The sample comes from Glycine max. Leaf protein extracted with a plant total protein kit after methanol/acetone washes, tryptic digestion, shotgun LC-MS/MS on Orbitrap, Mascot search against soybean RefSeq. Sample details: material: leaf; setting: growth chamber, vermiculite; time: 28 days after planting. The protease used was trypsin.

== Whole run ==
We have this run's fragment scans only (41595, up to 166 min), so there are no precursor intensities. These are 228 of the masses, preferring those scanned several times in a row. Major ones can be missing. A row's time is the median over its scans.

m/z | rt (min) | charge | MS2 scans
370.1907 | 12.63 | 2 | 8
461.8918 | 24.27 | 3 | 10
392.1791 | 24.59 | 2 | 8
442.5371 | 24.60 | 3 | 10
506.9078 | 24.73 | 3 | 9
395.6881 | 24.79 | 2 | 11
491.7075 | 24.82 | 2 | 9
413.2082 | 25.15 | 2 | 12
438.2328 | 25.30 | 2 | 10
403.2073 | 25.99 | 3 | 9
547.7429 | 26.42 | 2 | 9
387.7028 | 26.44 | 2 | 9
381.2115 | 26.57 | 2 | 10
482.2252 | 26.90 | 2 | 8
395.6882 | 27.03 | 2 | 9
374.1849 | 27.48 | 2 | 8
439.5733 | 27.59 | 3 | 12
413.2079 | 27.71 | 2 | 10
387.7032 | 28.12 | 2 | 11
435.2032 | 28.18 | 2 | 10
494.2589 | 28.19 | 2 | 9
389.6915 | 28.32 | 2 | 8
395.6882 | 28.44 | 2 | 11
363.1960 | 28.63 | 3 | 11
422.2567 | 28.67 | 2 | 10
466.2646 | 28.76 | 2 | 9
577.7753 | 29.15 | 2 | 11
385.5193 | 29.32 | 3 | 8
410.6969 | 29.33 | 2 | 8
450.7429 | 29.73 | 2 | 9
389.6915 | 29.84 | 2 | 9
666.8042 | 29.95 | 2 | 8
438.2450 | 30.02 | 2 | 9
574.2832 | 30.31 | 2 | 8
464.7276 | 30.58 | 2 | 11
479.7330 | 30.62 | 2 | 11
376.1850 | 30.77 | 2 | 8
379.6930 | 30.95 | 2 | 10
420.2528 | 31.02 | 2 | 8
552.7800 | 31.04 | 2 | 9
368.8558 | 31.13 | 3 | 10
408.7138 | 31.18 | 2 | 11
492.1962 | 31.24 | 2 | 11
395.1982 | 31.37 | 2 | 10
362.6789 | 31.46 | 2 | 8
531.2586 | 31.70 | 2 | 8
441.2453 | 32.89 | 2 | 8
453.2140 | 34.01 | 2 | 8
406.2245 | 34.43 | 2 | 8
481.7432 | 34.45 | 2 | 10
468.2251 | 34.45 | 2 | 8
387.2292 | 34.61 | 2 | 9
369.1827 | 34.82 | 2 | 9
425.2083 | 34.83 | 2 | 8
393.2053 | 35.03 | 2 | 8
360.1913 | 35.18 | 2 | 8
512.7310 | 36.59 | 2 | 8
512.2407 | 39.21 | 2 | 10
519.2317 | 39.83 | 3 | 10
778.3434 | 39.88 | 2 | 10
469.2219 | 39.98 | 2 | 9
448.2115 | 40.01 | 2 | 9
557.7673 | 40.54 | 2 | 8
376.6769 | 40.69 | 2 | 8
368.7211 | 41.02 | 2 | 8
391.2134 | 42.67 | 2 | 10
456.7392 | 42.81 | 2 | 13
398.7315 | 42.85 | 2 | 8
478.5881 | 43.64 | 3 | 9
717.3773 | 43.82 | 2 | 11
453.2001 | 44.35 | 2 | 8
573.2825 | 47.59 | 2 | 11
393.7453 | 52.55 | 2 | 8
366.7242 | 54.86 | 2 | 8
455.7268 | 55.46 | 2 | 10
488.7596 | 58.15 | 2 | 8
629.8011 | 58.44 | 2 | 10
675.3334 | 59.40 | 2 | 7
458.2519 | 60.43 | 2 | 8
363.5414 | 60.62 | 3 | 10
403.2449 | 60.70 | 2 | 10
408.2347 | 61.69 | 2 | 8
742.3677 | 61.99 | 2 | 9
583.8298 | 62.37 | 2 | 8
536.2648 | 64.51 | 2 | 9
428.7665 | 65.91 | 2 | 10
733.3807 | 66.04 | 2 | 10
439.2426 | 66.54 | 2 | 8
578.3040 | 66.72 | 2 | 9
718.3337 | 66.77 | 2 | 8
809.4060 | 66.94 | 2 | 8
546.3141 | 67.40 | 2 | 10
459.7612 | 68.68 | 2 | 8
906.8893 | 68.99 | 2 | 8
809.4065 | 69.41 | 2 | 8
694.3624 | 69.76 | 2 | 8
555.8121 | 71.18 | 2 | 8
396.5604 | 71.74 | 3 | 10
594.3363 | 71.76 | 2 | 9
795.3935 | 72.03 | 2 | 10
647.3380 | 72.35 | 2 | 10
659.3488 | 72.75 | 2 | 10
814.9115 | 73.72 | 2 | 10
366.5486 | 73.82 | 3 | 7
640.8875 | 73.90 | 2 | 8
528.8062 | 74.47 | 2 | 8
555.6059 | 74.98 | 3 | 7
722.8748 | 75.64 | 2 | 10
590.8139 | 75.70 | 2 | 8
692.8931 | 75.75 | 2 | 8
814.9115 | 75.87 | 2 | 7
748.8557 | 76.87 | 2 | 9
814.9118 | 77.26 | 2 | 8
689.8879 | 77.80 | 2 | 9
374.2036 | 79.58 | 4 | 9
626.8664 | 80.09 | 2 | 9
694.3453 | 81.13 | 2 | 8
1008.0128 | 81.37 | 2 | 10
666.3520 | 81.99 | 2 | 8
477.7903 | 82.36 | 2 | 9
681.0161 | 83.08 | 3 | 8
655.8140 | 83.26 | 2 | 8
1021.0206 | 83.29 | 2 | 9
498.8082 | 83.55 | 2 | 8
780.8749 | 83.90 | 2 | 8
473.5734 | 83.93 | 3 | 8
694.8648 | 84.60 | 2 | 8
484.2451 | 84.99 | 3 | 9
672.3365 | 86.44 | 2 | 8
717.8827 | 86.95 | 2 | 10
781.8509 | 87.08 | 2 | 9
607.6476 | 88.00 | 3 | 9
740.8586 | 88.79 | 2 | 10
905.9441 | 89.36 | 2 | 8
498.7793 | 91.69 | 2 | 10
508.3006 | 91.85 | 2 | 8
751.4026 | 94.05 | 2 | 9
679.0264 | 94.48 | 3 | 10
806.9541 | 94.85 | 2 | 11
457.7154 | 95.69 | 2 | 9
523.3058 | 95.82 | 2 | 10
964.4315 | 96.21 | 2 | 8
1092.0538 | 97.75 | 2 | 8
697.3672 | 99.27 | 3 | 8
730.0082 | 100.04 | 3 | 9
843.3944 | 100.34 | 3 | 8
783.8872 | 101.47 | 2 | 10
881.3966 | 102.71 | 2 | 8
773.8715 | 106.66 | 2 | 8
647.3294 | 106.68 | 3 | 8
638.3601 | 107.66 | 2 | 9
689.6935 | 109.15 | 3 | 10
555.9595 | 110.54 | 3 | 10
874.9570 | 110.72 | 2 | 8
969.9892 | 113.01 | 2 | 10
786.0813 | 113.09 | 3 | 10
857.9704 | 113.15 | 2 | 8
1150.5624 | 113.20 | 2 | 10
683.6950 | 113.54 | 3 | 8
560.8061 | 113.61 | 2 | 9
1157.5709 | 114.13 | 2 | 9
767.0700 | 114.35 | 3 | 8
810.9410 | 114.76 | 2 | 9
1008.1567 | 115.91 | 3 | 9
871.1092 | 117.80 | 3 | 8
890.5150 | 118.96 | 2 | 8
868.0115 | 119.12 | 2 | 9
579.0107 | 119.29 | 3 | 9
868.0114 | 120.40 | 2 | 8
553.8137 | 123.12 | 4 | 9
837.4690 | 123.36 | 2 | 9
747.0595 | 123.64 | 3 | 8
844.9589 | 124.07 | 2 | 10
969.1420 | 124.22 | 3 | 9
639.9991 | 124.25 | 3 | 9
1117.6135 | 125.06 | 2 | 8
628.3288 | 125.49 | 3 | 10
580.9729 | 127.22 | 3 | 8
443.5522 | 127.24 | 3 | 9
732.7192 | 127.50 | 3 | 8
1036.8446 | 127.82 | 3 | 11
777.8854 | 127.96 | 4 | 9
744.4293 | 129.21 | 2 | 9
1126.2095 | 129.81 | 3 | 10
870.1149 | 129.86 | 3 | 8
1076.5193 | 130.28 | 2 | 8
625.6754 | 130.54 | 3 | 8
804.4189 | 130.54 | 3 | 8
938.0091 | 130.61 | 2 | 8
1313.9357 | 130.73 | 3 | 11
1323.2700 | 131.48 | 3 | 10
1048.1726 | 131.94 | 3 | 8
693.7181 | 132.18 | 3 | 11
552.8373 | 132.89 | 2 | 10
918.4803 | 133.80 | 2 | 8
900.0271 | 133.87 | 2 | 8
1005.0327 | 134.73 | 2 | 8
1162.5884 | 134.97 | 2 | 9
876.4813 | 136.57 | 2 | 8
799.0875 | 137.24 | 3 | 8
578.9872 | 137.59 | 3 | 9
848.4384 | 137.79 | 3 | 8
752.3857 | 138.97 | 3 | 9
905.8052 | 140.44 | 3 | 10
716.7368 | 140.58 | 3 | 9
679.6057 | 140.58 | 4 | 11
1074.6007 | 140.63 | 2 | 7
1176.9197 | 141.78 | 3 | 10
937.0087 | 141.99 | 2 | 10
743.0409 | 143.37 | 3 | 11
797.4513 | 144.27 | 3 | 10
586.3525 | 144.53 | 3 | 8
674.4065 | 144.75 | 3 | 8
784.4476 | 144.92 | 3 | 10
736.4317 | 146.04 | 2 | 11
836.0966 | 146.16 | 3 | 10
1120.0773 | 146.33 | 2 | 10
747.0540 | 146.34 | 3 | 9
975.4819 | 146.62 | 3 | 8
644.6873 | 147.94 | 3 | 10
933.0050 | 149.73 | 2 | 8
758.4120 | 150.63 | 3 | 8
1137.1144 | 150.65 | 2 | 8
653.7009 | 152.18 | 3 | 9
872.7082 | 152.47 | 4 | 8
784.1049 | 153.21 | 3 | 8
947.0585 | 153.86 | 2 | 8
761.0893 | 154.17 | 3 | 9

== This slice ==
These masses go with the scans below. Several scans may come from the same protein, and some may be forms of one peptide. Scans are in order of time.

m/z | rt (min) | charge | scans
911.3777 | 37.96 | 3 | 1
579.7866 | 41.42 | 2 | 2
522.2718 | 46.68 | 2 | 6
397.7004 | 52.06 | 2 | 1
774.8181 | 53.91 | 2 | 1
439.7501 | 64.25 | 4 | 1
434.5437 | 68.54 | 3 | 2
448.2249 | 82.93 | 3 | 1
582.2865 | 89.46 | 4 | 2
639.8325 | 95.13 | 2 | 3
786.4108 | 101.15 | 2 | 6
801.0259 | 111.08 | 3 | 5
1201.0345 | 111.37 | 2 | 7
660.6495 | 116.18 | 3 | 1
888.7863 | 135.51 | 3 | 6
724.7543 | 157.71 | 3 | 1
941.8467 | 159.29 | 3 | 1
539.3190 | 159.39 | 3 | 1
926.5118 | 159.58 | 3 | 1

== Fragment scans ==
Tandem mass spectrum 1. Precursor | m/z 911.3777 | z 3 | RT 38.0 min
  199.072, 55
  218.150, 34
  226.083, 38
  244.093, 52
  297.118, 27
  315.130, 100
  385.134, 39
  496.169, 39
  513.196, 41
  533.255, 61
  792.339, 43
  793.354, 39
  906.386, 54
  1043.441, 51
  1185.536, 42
Top candidate: QDASEAGTAGGDGQGSSAAAHNSGDGEEAK
Conf.: 90%
Protein: SS18 N-terminal domain-containing protein (LOC100794665, I1KHR3)
Explained peaks: y2 at 218.150 | y5 at 533.255 | y8 at 792.339 | y9 at 906.386 | y10 at 1043.441 | b2 at 244.093 | b3 at 315.130 | b2-18 at 226.083 | b3-18 at 297.118 | b4-17 at 385.134 | b5-18 at 513.196

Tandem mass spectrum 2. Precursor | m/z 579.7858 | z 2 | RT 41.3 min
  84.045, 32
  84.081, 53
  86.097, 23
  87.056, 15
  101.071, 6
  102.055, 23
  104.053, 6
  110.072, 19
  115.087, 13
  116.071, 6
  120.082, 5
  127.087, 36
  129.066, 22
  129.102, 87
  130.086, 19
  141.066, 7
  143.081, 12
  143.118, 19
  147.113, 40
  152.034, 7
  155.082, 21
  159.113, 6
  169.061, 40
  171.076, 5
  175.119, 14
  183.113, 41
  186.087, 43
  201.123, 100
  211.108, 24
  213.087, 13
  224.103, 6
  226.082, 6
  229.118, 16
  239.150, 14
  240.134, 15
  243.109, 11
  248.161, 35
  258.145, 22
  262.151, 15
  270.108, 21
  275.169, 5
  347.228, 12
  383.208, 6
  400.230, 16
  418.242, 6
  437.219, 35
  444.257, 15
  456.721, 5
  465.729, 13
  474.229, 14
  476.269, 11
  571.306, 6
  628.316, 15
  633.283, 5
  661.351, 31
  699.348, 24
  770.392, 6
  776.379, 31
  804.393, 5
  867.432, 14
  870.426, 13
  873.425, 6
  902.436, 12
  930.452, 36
Top candidate: EVGPDGQEVTK
Conf.: 99%
Protein: S1 motif domain-containing protein (LOC100805950, I1LMU3)
Explained peaks: y1 at 147.113 | y2 at 248.161 | y3 at 347.228 | y4 at 476.269 | y6 at 661.351 | y7 at 776.379 | y8 at 873.425 | y8^2+ at 437.219 | y9 at 930.452 | y9^2+ at 465.729 | b2 at 229.118 | y1-18 at 129.102 | y1-17 at 130.086 | y9-18^2+ at 456.721 | b2-18 at 211.108 | a1 at 102.055 | a2 at 201.123 | a3 at 258.145 | internal-GPD at 270.108 | imm E-18 at 84.045 | imm K-17 at 84.081 | imm Q at 101.071

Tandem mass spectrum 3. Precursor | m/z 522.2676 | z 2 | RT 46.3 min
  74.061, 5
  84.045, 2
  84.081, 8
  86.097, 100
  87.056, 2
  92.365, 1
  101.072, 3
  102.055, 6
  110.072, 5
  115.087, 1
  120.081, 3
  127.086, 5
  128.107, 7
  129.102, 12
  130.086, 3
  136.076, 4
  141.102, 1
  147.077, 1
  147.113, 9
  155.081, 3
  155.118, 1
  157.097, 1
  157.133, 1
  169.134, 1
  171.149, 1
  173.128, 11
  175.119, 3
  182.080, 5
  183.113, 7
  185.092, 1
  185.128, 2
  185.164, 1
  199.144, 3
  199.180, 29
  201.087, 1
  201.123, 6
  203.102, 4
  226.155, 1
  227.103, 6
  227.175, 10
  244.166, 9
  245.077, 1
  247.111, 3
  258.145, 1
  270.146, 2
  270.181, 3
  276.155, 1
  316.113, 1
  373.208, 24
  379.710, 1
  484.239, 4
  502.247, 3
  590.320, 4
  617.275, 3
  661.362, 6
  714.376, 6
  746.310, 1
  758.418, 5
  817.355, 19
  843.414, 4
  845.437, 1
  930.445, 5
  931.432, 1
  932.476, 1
Top candidate: ILAEDEPEK
Conf.: 99%
Protein: Large ribosomal subunit protein uL18 C-terminal eukaryotes domain-containing protein (LOC100818819, I1KHZ6)
Explained peaks: y1 at 147.113 | y2 at 276.155 | y3 at 373.208 | y4 at 502.247 | y5 at 617.275 | y6 at 746.310 | y7 at 817.355 | y8 at 930.445 | b2 at 227.175 | y1-18 at 129.102 | y1-17 at 130.086 | y2-18 at 258.145 | y4-18 at 484.239 | a2 at 199.180 | internal-LA-28 at 157.133 | internal-LA at 185.128 | internal-AE at 201.087 | internal-EP at 227.103 | internal-ED at 245.077 | internal-AED at 316.113 | imm E-18 at 84.045 | imm K-17 at 84.081 | imm L/I at 86.097 | imm E at 102.055

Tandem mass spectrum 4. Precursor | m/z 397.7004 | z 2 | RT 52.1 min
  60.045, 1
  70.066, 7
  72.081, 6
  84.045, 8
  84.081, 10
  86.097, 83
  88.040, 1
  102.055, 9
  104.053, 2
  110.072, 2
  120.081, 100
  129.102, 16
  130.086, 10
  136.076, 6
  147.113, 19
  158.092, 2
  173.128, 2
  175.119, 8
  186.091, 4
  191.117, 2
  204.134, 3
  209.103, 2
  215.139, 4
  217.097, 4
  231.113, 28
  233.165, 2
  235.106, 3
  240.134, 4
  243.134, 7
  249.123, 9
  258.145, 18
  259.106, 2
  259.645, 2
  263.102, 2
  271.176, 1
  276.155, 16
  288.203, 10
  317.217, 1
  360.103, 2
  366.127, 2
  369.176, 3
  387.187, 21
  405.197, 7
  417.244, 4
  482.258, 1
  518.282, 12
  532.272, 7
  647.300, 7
Top candidate: unidentified

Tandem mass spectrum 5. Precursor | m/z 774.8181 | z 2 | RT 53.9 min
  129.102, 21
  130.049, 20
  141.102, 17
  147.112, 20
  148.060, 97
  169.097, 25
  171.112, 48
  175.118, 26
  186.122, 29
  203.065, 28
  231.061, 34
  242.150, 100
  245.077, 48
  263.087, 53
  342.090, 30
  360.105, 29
Top candidate: VAALNSAADNDEDDE
Conf.: 40%
Also possible: VAAINSAADNDEDDE 35%
Protein: Large ribosomal subunit protein uL18 C-terminal eukaryotes domain-containing protein (LOC100818819, I1KHZ6), if the peptide is right
Explained peaks under the best match: y1 at 148.060 | y2 at 263.087 | b2 at 171.112 | b3 at 242.150 | y1-18 at 130.049 | y2-18 at 245.077 | y3-18 at 360.105 | internal-DD-28 at 203.065 | internal-DD at 231.061

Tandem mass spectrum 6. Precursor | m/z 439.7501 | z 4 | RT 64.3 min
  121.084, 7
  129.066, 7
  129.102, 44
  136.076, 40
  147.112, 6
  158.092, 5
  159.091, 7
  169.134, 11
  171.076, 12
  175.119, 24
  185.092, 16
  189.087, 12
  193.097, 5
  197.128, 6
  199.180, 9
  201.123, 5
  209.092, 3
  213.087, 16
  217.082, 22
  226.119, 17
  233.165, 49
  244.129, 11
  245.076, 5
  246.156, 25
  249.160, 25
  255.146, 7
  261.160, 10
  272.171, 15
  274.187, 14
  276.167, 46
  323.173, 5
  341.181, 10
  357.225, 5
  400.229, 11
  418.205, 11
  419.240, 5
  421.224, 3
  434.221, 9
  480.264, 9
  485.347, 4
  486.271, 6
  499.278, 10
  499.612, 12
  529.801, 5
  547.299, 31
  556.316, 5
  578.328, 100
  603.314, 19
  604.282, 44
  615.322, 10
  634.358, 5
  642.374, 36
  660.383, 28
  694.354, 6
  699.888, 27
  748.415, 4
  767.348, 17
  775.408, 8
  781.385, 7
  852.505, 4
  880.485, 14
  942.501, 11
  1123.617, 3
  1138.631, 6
Top candidate: IFPDKPVTVRPTETR
Conf.: 99%
Protein: Large ribosomal subunit protein uL16c (rpl16, Q2PMP8)
Explained peaks: y1 at 175.119 | y2 at 276.167 | y5 at 603.314 | y8^2+ at 480.264 | y9^2+ at 529.801 | y10^2+ at 578.328 | y11^2+ at 642.374 | y12^2+ at 699.888 | y13^2+ at 748.415 | y13^3+ at 499.278 | b2 at 261.160 | y1-17 at 158.092 | y8-17 at 942.501 | y10-17 at 1138.631 | b6-17^2+ at 341.181 | b8-18 at 880.485 | a2 at 233.165 | internal-PV-28 at 169.134 | internal-PD-28 at 185.092 | internal-PV at 197.128 | internal-VT at 201.123 | internal-PD at 213.087 | internal-DK at 244.129 | internal-TVR at 357.225 | y13^3+ isotope at 499.612
Likely co-fragmented peptide: TDLFQPR (2+, m/z 438.73): b2 at 217.082 | y2 at 272.171 | y3 at 400.229 | y4 at 547.299 | y5 at 660.383 | y6 at 775.408

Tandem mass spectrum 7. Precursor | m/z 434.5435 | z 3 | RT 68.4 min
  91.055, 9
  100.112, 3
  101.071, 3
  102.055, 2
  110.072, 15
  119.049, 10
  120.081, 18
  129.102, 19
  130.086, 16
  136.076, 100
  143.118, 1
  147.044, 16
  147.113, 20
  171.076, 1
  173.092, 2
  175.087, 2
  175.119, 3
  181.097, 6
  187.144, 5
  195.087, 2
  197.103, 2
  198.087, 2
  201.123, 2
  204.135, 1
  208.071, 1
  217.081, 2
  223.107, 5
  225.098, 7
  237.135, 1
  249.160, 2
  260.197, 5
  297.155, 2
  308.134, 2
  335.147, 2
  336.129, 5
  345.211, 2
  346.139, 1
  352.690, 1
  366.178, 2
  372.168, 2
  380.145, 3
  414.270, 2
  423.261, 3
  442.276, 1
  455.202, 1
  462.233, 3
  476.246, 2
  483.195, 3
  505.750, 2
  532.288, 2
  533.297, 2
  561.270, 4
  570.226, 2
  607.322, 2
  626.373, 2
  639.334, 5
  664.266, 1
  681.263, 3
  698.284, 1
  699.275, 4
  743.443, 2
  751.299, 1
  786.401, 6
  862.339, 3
Top candidate: YQSHFSEYIK
Conf.: 99%
Protein: Large ribosomal subunit protein uL18 C-terminal eukaryotes domain-containing protein (LOC100818819, I1KHZ6)
Explained peaks: y1 at 147.113 | y2 at 260.197 | y3 at 423.261 | y5 at 639.334 | y6 at 786.401 | y7^2+ at 462.233 | y8^2+ at 505.750 | y1-18 at 129.102 | y1-17 at 130.086 | y9-17^2+ at 561.270 | b7-17 at 862.339 | internal-SH-28 at 197.103 | internal-SE at 217.081 | internal-SH at 225.098 | internal-SHF at 372.168 | internal-SEY at 380.145 | imm Q at 101.071 | imm E at 102.055 | imm H at 110.072 | imm F at 120.081 | imm Y at 136.076

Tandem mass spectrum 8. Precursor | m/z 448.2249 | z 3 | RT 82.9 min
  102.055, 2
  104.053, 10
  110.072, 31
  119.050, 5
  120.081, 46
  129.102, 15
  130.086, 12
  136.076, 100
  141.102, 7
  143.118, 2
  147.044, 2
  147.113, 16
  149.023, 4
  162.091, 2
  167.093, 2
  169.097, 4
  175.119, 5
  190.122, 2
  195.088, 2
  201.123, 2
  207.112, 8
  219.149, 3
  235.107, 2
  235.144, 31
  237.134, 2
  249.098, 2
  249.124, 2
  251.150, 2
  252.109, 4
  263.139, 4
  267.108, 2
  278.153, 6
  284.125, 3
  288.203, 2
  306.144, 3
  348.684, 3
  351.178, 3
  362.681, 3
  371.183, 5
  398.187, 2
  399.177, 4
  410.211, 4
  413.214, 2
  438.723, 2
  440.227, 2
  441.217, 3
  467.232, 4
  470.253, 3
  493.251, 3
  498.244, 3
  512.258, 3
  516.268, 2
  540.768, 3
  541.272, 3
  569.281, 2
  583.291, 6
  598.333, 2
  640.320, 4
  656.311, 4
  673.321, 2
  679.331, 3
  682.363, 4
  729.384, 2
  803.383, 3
Top candidate: YVFGGHVAAYMK
Conf.: 99%
Protein: Large ribosomal subunit protein uL18 C-terminal eukaryotes domain-containing protein (LOC100818819, I1KHZ6)
Explained peaks: y1 at 147.113 | y2 at 278.153 | y3 at 441.217 | y4 at 512.258 | y5 at 583.291 | y6 at 682.363 | y8^2+ at 438.723 | y10^2+ at 540.768 | b2 at 263.139 | b3 at 410.211 | b4 at 467.232 | y1-18 at 129.102 | y1-17 at 130.086 | a2 at 235.144 | internal-GH-28 at 167.093 | internal-GH at 195.088 | internal-AY-28 at 207.112 | internal-AY at 235.107 | internal-HV at 237.134 | internal-GGH at 252.109 | internal-AAY at 306.144 | internal-GGHV at 351.178 | internal-FGGH at 399.177 | imm M at 104.053 | imm H at 110.072 | imm F at 120.081 | imm Y at 136.076 | y10^2+ isotope at 541.272

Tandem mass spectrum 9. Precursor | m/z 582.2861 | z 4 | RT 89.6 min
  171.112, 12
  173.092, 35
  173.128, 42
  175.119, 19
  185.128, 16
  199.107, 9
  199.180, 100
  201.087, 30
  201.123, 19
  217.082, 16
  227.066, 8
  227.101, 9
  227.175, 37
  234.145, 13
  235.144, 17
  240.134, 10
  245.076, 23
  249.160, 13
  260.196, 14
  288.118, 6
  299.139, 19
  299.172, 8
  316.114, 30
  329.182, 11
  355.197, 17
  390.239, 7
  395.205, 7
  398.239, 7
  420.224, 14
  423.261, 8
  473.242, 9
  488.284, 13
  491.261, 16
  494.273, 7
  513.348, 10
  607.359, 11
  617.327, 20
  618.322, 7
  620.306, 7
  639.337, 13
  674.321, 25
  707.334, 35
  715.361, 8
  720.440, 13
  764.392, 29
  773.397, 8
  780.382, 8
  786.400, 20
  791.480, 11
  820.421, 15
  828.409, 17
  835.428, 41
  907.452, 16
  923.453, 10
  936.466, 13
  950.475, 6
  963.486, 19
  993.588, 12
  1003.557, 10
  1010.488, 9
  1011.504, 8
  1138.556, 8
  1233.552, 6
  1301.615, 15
Compared with scan 7, this peptide measures about 1024.51 Da heavier. The peaks in common include that scan's y2, y3, y5 and y6.
Top candidate: ILAEDEPEKYQSHFSEYIK
Conf.: 99%
Protein: Large ribosomal subunit protein uL18 C-terminal eukaryotes domain-containing protein (LOC100818819, I1KHZ6)
Explained peaks: y2 at 260.196 | y3 at 423.261 | y5 at 639.337 | y6 at 786.400 | y7 at 923.453 | y8 at 1010.488 | y9 at 1138.556 | y10 at 1301.615 | y11^2+ at 715.361 | y13^2+ at 828.409 | b2 at 227.175 | a2 at 199.180 | internal-AED at 316.114 | internal-PEK at 355.197 | internal-KYQ at 420.224
Likely co-fragmented peptide: AVTTAILVGYR (2+, m/z 582.34): b2 at 171.112 | y1 at 175.119 | y3 at 395.205 | y4 at 494.273 | y5 at 607.359 | y6 at 720.440 | y7 at 791.480

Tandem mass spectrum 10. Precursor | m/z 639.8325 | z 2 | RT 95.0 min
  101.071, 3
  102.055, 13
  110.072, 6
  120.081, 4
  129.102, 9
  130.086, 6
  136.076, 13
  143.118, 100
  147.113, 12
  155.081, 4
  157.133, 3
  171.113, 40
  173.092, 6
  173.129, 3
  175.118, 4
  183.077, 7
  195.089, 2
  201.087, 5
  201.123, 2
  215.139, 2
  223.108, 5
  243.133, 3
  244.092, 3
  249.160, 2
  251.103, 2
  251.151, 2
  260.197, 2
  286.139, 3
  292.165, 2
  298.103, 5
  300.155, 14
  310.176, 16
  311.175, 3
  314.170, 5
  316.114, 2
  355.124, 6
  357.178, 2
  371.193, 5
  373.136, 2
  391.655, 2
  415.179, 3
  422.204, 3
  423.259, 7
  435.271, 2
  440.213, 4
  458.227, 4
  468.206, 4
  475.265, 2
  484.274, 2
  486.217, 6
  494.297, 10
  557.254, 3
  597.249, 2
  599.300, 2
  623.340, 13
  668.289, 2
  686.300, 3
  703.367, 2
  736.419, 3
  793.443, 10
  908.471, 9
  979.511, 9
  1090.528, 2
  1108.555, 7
Top candidate: GIEADGIEALYK
Conf.: 99%
Protein: Large ribosomal subunit protein uL18 C-terminal eukaryotes domain-containing protein (LOC100818819, I1KHZ6)
Explained peaks: y1 at 147.113 | y2 at 310.176 | y3 at 423.259 | y4 at 494.297 | y5 at 623.340 | y6 at 736.419 | y7 at 793.443 | y8 at 908.471 | y9 at 979.511 | y10 at 1108.555 | b2 at 171.113 | b3 at 300.155 | b4 at 371.193 | b5 at 486.217 | y1-18 at 129.102 | y1-17 at 130.086 | y2-18 at 292.165 | b5-18 at 468.206 | a2 at 143.118 | a5 at 458.227 | internal-EA-28 at 173.092 | internal-EA-18 at 183.077 | internal-EA at 201.087 | internal-IE-28 at 215.139 | internal-IE at 243.133 | internal-ADG at 244.092 | internal-DGI at 286.139 | internal-EAD-18 at 298.103 | internal-IEA at 314.170 | internal-EAD at 316.114 | internal-ADGI at 357.178 | internal-EADG at 373.136 | internal-DGIE at 415.179 | imm E at 102.055 | imm Y at 136.076

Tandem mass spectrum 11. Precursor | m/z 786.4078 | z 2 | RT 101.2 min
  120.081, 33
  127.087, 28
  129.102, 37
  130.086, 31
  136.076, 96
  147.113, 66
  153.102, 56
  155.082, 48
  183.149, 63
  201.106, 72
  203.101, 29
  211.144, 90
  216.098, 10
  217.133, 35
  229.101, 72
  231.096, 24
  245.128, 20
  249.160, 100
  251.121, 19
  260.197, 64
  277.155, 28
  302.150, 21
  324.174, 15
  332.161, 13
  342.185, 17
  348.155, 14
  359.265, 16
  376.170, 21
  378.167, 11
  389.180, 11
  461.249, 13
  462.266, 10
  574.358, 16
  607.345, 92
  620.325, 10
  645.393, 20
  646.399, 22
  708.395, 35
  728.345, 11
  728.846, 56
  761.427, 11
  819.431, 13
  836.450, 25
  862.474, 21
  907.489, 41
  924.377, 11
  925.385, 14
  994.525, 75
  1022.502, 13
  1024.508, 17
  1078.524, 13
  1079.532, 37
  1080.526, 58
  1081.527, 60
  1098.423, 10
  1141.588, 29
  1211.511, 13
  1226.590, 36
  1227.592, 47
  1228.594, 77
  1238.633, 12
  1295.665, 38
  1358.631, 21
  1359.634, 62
Top candidate: YLGPFSAQTPSYLK
Conf.: 99%
Protein: Chlorophyll a-b binding protein, chloroplastic (LOC100779387, C6TKW2)
Explained peaks: y1 at 147.113 | y2 at 260.197 | y5 at 607.345 | y6 at 708.395 | y7 at 836.450 | y8 at 907.489 | y9 at 994.525 | y10 at 1141.588 | y11 at 1238.633 | y12 at 1295.665 | b2 at 277.155 | y1-18 at 129.102 | y1-17 at 130.086 | y7-17 at 819.431 | a2 at 249.160 | internal-GPF at 302.150 | internal-PFS at 332.161 | internal-PSY at 348.155 | internal-GPFS at 389.180 | imm F at 120.081 | imm Y at 136.076

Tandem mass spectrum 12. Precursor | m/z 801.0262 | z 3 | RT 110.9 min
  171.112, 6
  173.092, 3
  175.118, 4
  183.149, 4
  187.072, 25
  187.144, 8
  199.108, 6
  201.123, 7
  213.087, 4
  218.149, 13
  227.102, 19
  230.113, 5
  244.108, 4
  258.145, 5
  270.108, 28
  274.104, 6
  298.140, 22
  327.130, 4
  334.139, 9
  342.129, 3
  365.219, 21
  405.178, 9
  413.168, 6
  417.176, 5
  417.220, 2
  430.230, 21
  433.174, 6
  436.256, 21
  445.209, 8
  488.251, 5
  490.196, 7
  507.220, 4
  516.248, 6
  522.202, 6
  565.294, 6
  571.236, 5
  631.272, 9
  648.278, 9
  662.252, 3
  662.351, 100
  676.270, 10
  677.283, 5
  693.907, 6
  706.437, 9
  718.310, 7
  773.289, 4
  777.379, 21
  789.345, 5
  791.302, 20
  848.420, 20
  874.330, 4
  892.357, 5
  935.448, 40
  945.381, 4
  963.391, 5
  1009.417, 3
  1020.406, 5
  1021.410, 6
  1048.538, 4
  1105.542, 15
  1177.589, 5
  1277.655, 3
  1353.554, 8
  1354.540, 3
Top candidate: GEFPGDYGWDTAGLSADPEAFAK
Conf.: 99%
Protein: Chlorophyll a-b binding protein, chloroplastic (LOC100779387, C6TKW2)
Explained peaks: y2 at 218.149 | y3 at 365.219 | y4 at 436.256 | y5 at 565.294 | y6 at 662.351 | y7 at 777.379 | y8 at 848.420 | y9 at 935.448 | y10 at 1048.538 | y11 at 1105.542 | y13 at 1277.655 | b2 at 187.072 | b3 at 334.139 | b9 at 1009.417 | b13 at 1353.554 | y2-17 at 201.123 | y10-17^2+ at 516.248 | internal-GL at 171.112 | internal-TA at 173.092 | internal-PE-28 at 199.108 | internal-DP at 213.087 | internal-PE at 227.102 | internal-TAG at 230.113 | internal-GW at 244.108 | internal-GLS at 258.145 | internal-PGD at 270.108 | internal-SAD at 274.104 | internal-PEA at 298.140 | internal-DPE at 342.129 | internal-ADPE at 413.168 | internal-FPGD at 417.176 | internal-PGDY at 433.174 | internal-PEAF at 445.209 | internal-PGDYG at 490.196 | internal-DYGW at 522.202 | internal-PGDYGW at 676.270

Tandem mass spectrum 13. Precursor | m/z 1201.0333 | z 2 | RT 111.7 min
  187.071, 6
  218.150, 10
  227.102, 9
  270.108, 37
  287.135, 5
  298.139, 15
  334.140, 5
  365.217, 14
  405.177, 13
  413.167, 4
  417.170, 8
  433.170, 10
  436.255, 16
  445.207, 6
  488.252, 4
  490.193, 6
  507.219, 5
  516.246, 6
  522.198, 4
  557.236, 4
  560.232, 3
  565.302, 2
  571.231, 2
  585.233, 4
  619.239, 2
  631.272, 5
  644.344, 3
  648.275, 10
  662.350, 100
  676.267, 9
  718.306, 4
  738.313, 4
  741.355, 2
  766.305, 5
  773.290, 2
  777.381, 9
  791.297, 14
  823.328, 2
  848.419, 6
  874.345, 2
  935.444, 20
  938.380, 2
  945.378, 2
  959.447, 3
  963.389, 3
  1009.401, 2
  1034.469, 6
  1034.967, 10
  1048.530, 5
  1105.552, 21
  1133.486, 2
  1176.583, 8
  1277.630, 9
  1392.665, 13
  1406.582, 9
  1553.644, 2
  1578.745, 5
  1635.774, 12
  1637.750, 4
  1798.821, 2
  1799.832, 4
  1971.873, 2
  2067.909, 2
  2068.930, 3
Same neutral mass as scan 12, in a different charge state. Recurring here: that scan's y5, y6, y7, y8, y9, y10, y11 and y13.
Top candidate: GEFPGDYGWDTAGLSADPEAFAK
Conf.: 99%
Protein: Chlorophyll a-b binding protein, chloroplastic (LOC100779387, C6TKW2)
Explained peaks: y2 at 218.150 | y3 at 365.217 | y4 at 436.255 | y5 at 565.302 | y6 at 662.350 | y7 at 777.381 | y8 at 848.419 | y9 at 935.444 | y10 at 1048.530 | y11 at 1105.552 | y12 at 1176.583 | y13 at 1277.630 | y14 at 1392.665 | y15 at 1578.745 | y16 at 1635.774 | y17 at 1798.821 | y20 at 2067.909 | y20^2+ at 1034.469 | b2 at 187.071 | b3 at 334.140 | b7 at 766.305 | b8 at 823.328 | b9 at 1009.401 | b15 at 1553.644 | y6-18 at 644.344 | b6-18 at 585.233 | a7 at 738.313 | internal-PE at 227.102 | internal-PGD at 270.108 | internal-PEA at 298.139 | internal-ADPE at 413.167 | internal-PGDY at 433.170 | internal-PEAF at 445.207 | internal-PGDYG at 490.193 | internal-PEAFA at 516.246 | internal-DYGW at 522.198 | y20^2+ isotope at 1034.967

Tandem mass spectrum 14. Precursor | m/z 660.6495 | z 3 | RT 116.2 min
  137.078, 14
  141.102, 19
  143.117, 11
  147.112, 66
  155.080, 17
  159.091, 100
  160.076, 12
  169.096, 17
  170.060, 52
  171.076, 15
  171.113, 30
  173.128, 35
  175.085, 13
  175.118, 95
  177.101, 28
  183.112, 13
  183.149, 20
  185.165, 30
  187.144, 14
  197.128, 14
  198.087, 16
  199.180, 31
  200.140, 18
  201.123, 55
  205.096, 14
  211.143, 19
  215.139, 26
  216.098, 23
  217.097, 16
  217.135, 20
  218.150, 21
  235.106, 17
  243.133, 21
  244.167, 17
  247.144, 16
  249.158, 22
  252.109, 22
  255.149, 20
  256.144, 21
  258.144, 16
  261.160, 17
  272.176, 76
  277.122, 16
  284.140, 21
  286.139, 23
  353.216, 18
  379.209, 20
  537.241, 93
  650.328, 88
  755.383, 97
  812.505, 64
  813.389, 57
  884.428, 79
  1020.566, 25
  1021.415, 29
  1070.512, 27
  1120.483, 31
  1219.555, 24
Top candidate: NHDGIIYPWETFQGFR
Conf.: 99%
Protein: Caleosin (LOC100306686, A0A0R0I7K9)
Explained peaks: y1 at 175.118 | y3 at 379.209 | y6 at 755.383 | y7 at 884.428 | y8 at 1070.512 | b2 at 252.109 | b5 at 537.241 | b6 at 650.328 | b7 at 813.389 | internal-DGI at 286.139 | imm W at 159.091

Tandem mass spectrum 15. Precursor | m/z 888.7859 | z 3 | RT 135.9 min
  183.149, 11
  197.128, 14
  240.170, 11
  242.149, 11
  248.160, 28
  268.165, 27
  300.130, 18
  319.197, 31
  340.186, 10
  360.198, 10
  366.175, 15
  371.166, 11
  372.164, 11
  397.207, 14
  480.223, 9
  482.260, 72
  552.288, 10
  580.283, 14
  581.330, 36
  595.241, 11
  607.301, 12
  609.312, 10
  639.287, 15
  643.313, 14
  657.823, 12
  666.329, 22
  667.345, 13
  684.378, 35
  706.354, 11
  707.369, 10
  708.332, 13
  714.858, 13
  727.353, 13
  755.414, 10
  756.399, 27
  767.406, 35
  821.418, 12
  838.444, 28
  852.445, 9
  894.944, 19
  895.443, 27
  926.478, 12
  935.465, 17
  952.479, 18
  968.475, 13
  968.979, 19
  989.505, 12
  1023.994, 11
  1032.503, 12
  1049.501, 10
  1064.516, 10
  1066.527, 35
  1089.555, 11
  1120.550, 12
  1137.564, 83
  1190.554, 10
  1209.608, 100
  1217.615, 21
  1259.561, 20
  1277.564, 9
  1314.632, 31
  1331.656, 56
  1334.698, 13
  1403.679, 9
Top candidate: GPLENLLDHLDNPVANNAWVYATK
Conf.: 99%
Protein: Chlorophyll a-b binding protein, chloroplastic (LOC100779387, C6TKW2)
Explained peaks: y2 at 248.160 | y3 at 319.197 | y4 at 482.260 | y5 at 581.330 | y6 at 767.406 | y7 at 838.444 | y8 at 952.479 | y9 at 1066.527 | y10 at 1137.564 | y12^2+ at 667.345 | b3 at 268.165 | b4 at 397.207 | b8 at 852.445 | b9 at 989.505 | b11 at 1217.615 | b11^2+ at 609.312 | b12 at 1331.656 | b12^2+ at 666.329 | b13^2+ at 714.858 | y7-17 at 821.418 | y8-17 at 935.465 | y9-17 at 1049.501 | b6-17 at 607.301 | b12-17 at 1314.632 | b12-17^2+ at 657.823 | a3 at 240.170 | internal-PV at 197.128 | internal-ANN at 300.130 | internal-PLE at 340.186 | internal-LDH at 366.175 | internal-ANNA at 371.166 | internal-NAW at 372.164

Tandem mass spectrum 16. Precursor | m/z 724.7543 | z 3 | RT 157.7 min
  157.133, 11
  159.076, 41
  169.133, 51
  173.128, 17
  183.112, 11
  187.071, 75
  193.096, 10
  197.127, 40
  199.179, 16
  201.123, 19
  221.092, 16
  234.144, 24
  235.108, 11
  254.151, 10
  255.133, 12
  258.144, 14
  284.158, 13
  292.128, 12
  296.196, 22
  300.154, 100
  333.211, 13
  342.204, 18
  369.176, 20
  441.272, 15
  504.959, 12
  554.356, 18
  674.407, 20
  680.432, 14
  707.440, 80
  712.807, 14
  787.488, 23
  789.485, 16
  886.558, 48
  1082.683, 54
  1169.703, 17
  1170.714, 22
Top candidate: DALLSLGYAVSPVVLDLLVSK
Conf.: 90%
Protein: EF-hand domain-containing protein (LOC100787885, I1LA46)
Explained peaks: y2 at 234.144 | y3 at 333.211 | y6 at 674.407 | y7 at 787.488 | y8 at 886.558 | y10 at 1082.683 | y11 at 1169.703 | b2 at 187.071 | b3 at 300.154 | a2 at 159.076 | internal-PV-28 at 169.133 | internal-LS-28 at 173.128 | internal-LS-18 at 183.112 | internal-GY-28 at 193.096 | internal-PV at 197.127 | internal-LS at 201.123 | internal-GY at 221.092 | internal-YA at 235.108 | internal-SLG at 258.144 | internal-VSP at 284.158 | internal-GYA at 292.128 | internal-PVV at 296.196 | internal-VLDL at 441.272 | y11 isotope at 1170.714

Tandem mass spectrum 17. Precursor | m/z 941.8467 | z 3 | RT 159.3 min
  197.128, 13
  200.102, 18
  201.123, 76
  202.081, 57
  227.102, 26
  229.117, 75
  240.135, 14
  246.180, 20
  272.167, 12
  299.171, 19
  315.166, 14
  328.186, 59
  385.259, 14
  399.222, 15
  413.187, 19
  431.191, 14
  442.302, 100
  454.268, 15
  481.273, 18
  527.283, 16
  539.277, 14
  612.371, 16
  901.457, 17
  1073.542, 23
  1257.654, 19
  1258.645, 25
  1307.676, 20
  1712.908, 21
Top candidate: DIVAQIISASIAGDLVLATAYSHELPR
Conf.: 90%
Protein: a variant or close relative of Large ribosomal subunit protein uL18 C-terminal eukaryotes domain-containing protein (LOC100818819, I1KHZ6)
Explained peaks: y2 at 272.167 | y3 at 385.259 | y7 at 901.457 | y9 at 1073.542 | y11 at 1257.654 | y16 at 1712.908 | b2 at 229.117 | b3 at 328.186 | b4 at 399.222 | b5 at 527.283 | a2 at 201.123 | internal-AQ at 200.102 | internal-VAQ at 299.171

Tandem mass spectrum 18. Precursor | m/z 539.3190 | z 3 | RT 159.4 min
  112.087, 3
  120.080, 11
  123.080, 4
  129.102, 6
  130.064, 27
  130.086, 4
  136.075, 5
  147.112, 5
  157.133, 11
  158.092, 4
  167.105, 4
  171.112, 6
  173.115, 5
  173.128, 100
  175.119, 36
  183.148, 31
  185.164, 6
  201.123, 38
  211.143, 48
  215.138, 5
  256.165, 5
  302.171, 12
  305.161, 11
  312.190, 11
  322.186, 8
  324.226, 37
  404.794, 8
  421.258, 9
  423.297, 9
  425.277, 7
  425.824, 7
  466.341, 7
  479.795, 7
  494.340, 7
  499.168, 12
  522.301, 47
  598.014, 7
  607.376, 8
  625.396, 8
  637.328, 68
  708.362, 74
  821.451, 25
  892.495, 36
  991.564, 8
Top candidate: SLTPLLVALADTVFR
Conf.: 99%
Protein: Sugar phosphate transporter domain-containing protein (LOC100784313, I1MUE0)
Explained peaks: y1 at 175.119 | y2 at 322.186 | y3 at 421.258 | y4 at 522.301 | y5 at 637.328 | y6 at 708.362 | y7 at 821.451 | y8 at 892.495 | y9 at 991.564 | b2 at 201.123 | b3 at 302.171 | b6 at 625.396 | y1-17 at 158.092 | y2-17 at 305.161 | b6-18 at 607.376 | a2 at 173.128 | internal-VA at 171.112 | internal-PL-28 at 183.148 | internal-PL at 211.143 | internal-LT at 215.138 | internal-ALA at 256.165 | internal-LTP at 312.190 | internal-PLL at 324.226 | internal-PLLV at 423.297 | internal-LTPL at 425.277 | imm R-17 at 112.087 | imm F at 120.080

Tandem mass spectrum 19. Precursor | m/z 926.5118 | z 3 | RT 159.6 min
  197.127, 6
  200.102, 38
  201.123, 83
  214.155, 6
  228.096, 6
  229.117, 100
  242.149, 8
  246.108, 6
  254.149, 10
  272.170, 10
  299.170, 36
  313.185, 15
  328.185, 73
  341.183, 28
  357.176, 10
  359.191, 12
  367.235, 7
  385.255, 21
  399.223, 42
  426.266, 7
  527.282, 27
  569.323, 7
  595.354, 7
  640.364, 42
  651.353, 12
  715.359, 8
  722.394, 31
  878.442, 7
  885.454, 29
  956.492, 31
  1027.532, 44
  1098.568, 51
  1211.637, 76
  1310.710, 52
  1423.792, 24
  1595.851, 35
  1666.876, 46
Top candidate: DIVAQIISASIAGDIVLAAAYAHELPR
Conf.: 99%
Protein: Large ribosomal subunit protein uL18 C-terminal eukaryotes domain-containing protein (LOC100818819, I1KHZ6)
Explained peaks: y2 at 272.170 | y3 at 385.255 | y5 at 651.353 | y6 at 722.394 | y7 at 885.454 | y8 at 956.492 | y9 at 1027.532 | y10 at 1098.568 | y11 at 1211.637 | y12 at 1310.710 | y13 at 1423.792 | y15 at 1595.851 | y16 at 1666.876 | b2 at 229.117 | b3 at 328.185 | b4 at 399.223 | b5 at 527.282 | b6 at 640.364 | a2 at 201.123 | internal-AQ at 200.102 | internal-QI-28 at 214.155 | internal-SAS-18 at 228.096 | internal-QI at 242.149 | internal-SAS at 246.108 | internal-VAQ at 299.170 | internal-AQI at 313.185 | internal-IAGD at 357.176 | internal-ISAS at 359.191 | internal-AQII at 426.266

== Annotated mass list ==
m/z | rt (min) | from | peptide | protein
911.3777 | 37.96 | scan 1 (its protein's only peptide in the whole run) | QDASEAGTAGGDGQGSSAAAHNSGDGEEAK | SS18 N-terminal domain-containing protein (I1KHR3) (rests on one peptide)
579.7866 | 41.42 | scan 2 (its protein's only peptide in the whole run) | EVGPDGQEVTK | S1 motif domain-containing protein (I1LMU3) (rests on one peptide)
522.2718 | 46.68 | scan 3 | ILAEDEPEK | Large ribosomal subunit protein uL18 C-terminal eukaryotes domain-containing protein (I1KHZ6)
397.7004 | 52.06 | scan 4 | unlabelled | -
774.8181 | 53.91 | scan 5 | VAALNSAADNDEDDE (only a guess) | Large ribosomal subunit protein uL18 C-terminal eukaryotes domain-containing protein (I1KHZ6), if the peptide is right
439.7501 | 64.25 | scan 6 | IFPDKPVTVRPTETR | rpl16
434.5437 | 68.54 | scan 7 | YQSHFSEYIK | Large ribosomal subunit protein uL18 C-terminal eukaryotes domain-containing protein (I1KHZ6)
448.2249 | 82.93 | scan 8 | YVFGGHVAAYMK | Large ribosomal subunit protein uL18 C-terminal eukaryotes domain-containing protein (I1KHZ6)
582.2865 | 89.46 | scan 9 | ILAEDEPEKYQSHFSEYIK | Large ribosomal subunit protein uL18 C-terminal eukaryotes domain-containing protein (I1KHZ6)
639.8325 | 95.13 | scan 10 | GIEADGIEALYK | Large ribosomal subunit protein uL18 C-terminal eukaryotes domain-containing protein (I1KHZ6)
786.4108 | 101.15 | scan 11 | YLGPFSAQTPSYLK | Chlorophyll a-b binding protein, chloroplastic (C6TKW2)
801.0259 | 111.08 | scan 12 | GEFPGDYGWDTAGLSADPEAFAK | Chlorophyll a-b binding protein, chloroplastic (C6TKW2)
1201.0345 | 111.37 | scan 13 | GEFPGDYGWDTAGLSADPEAFAK | Chlorophyll a-b binding protein, chloroplastic (C6TKW2)
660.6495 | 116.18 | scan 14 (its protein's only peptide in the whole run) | NHDGIIYPWETFQGFR | Caleosin (A0A0R0I7K9) (rests on one peptide)
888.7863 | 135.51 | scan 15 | GPLENLLDHLDNPVANNAWVYATK | Chlorophyll a-b binding protein, chloroplastic (C6TKW2)
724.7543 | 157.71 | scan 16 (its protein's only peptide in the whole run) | DALLSLGYAVSPVVLDLLVSK | EF-hand domain-containing protein (I1LA46) (rests on one peptide)
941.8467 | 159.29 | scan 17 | DIVAQIISASIAGDLVLATAYSHELPR | a variant or close relative of Large ribosomal subunit protein uL18 C-terminal eukaryotes domain-containing protein (I1KHZ6)
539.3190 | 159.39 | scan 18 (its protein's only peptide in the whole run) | SLTPLLVALADTVFR | Sugar phosphate transporter domain-containing protein (I1MUE0) (rests on one peptide)
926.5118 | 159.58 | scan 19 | DIVAQIISASIAGDIVLAAAYAHELPR | Large ribosomal subunit protein uL18 C-terminal eukaryotes domain-containing protein (I1KHZ6)

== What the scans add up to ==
- Scans 3, 7, 8, 9, 10, 17 and 19: 7 peptides of Large ribosomal subunit protein uL18 C-terminal eukaryotes domain-containing protein (LOC100818819, I1KHZ6) or of its close relatives. Scan 5 may belong here too.
- Scans 11, 12, 13 and 15: 3 peptides of Chlorophyll a-b binding protein, chloroplastic (LOC100779387, C6TKW2). These scans cover residues 58-94 and 240-263 of its 268 residues.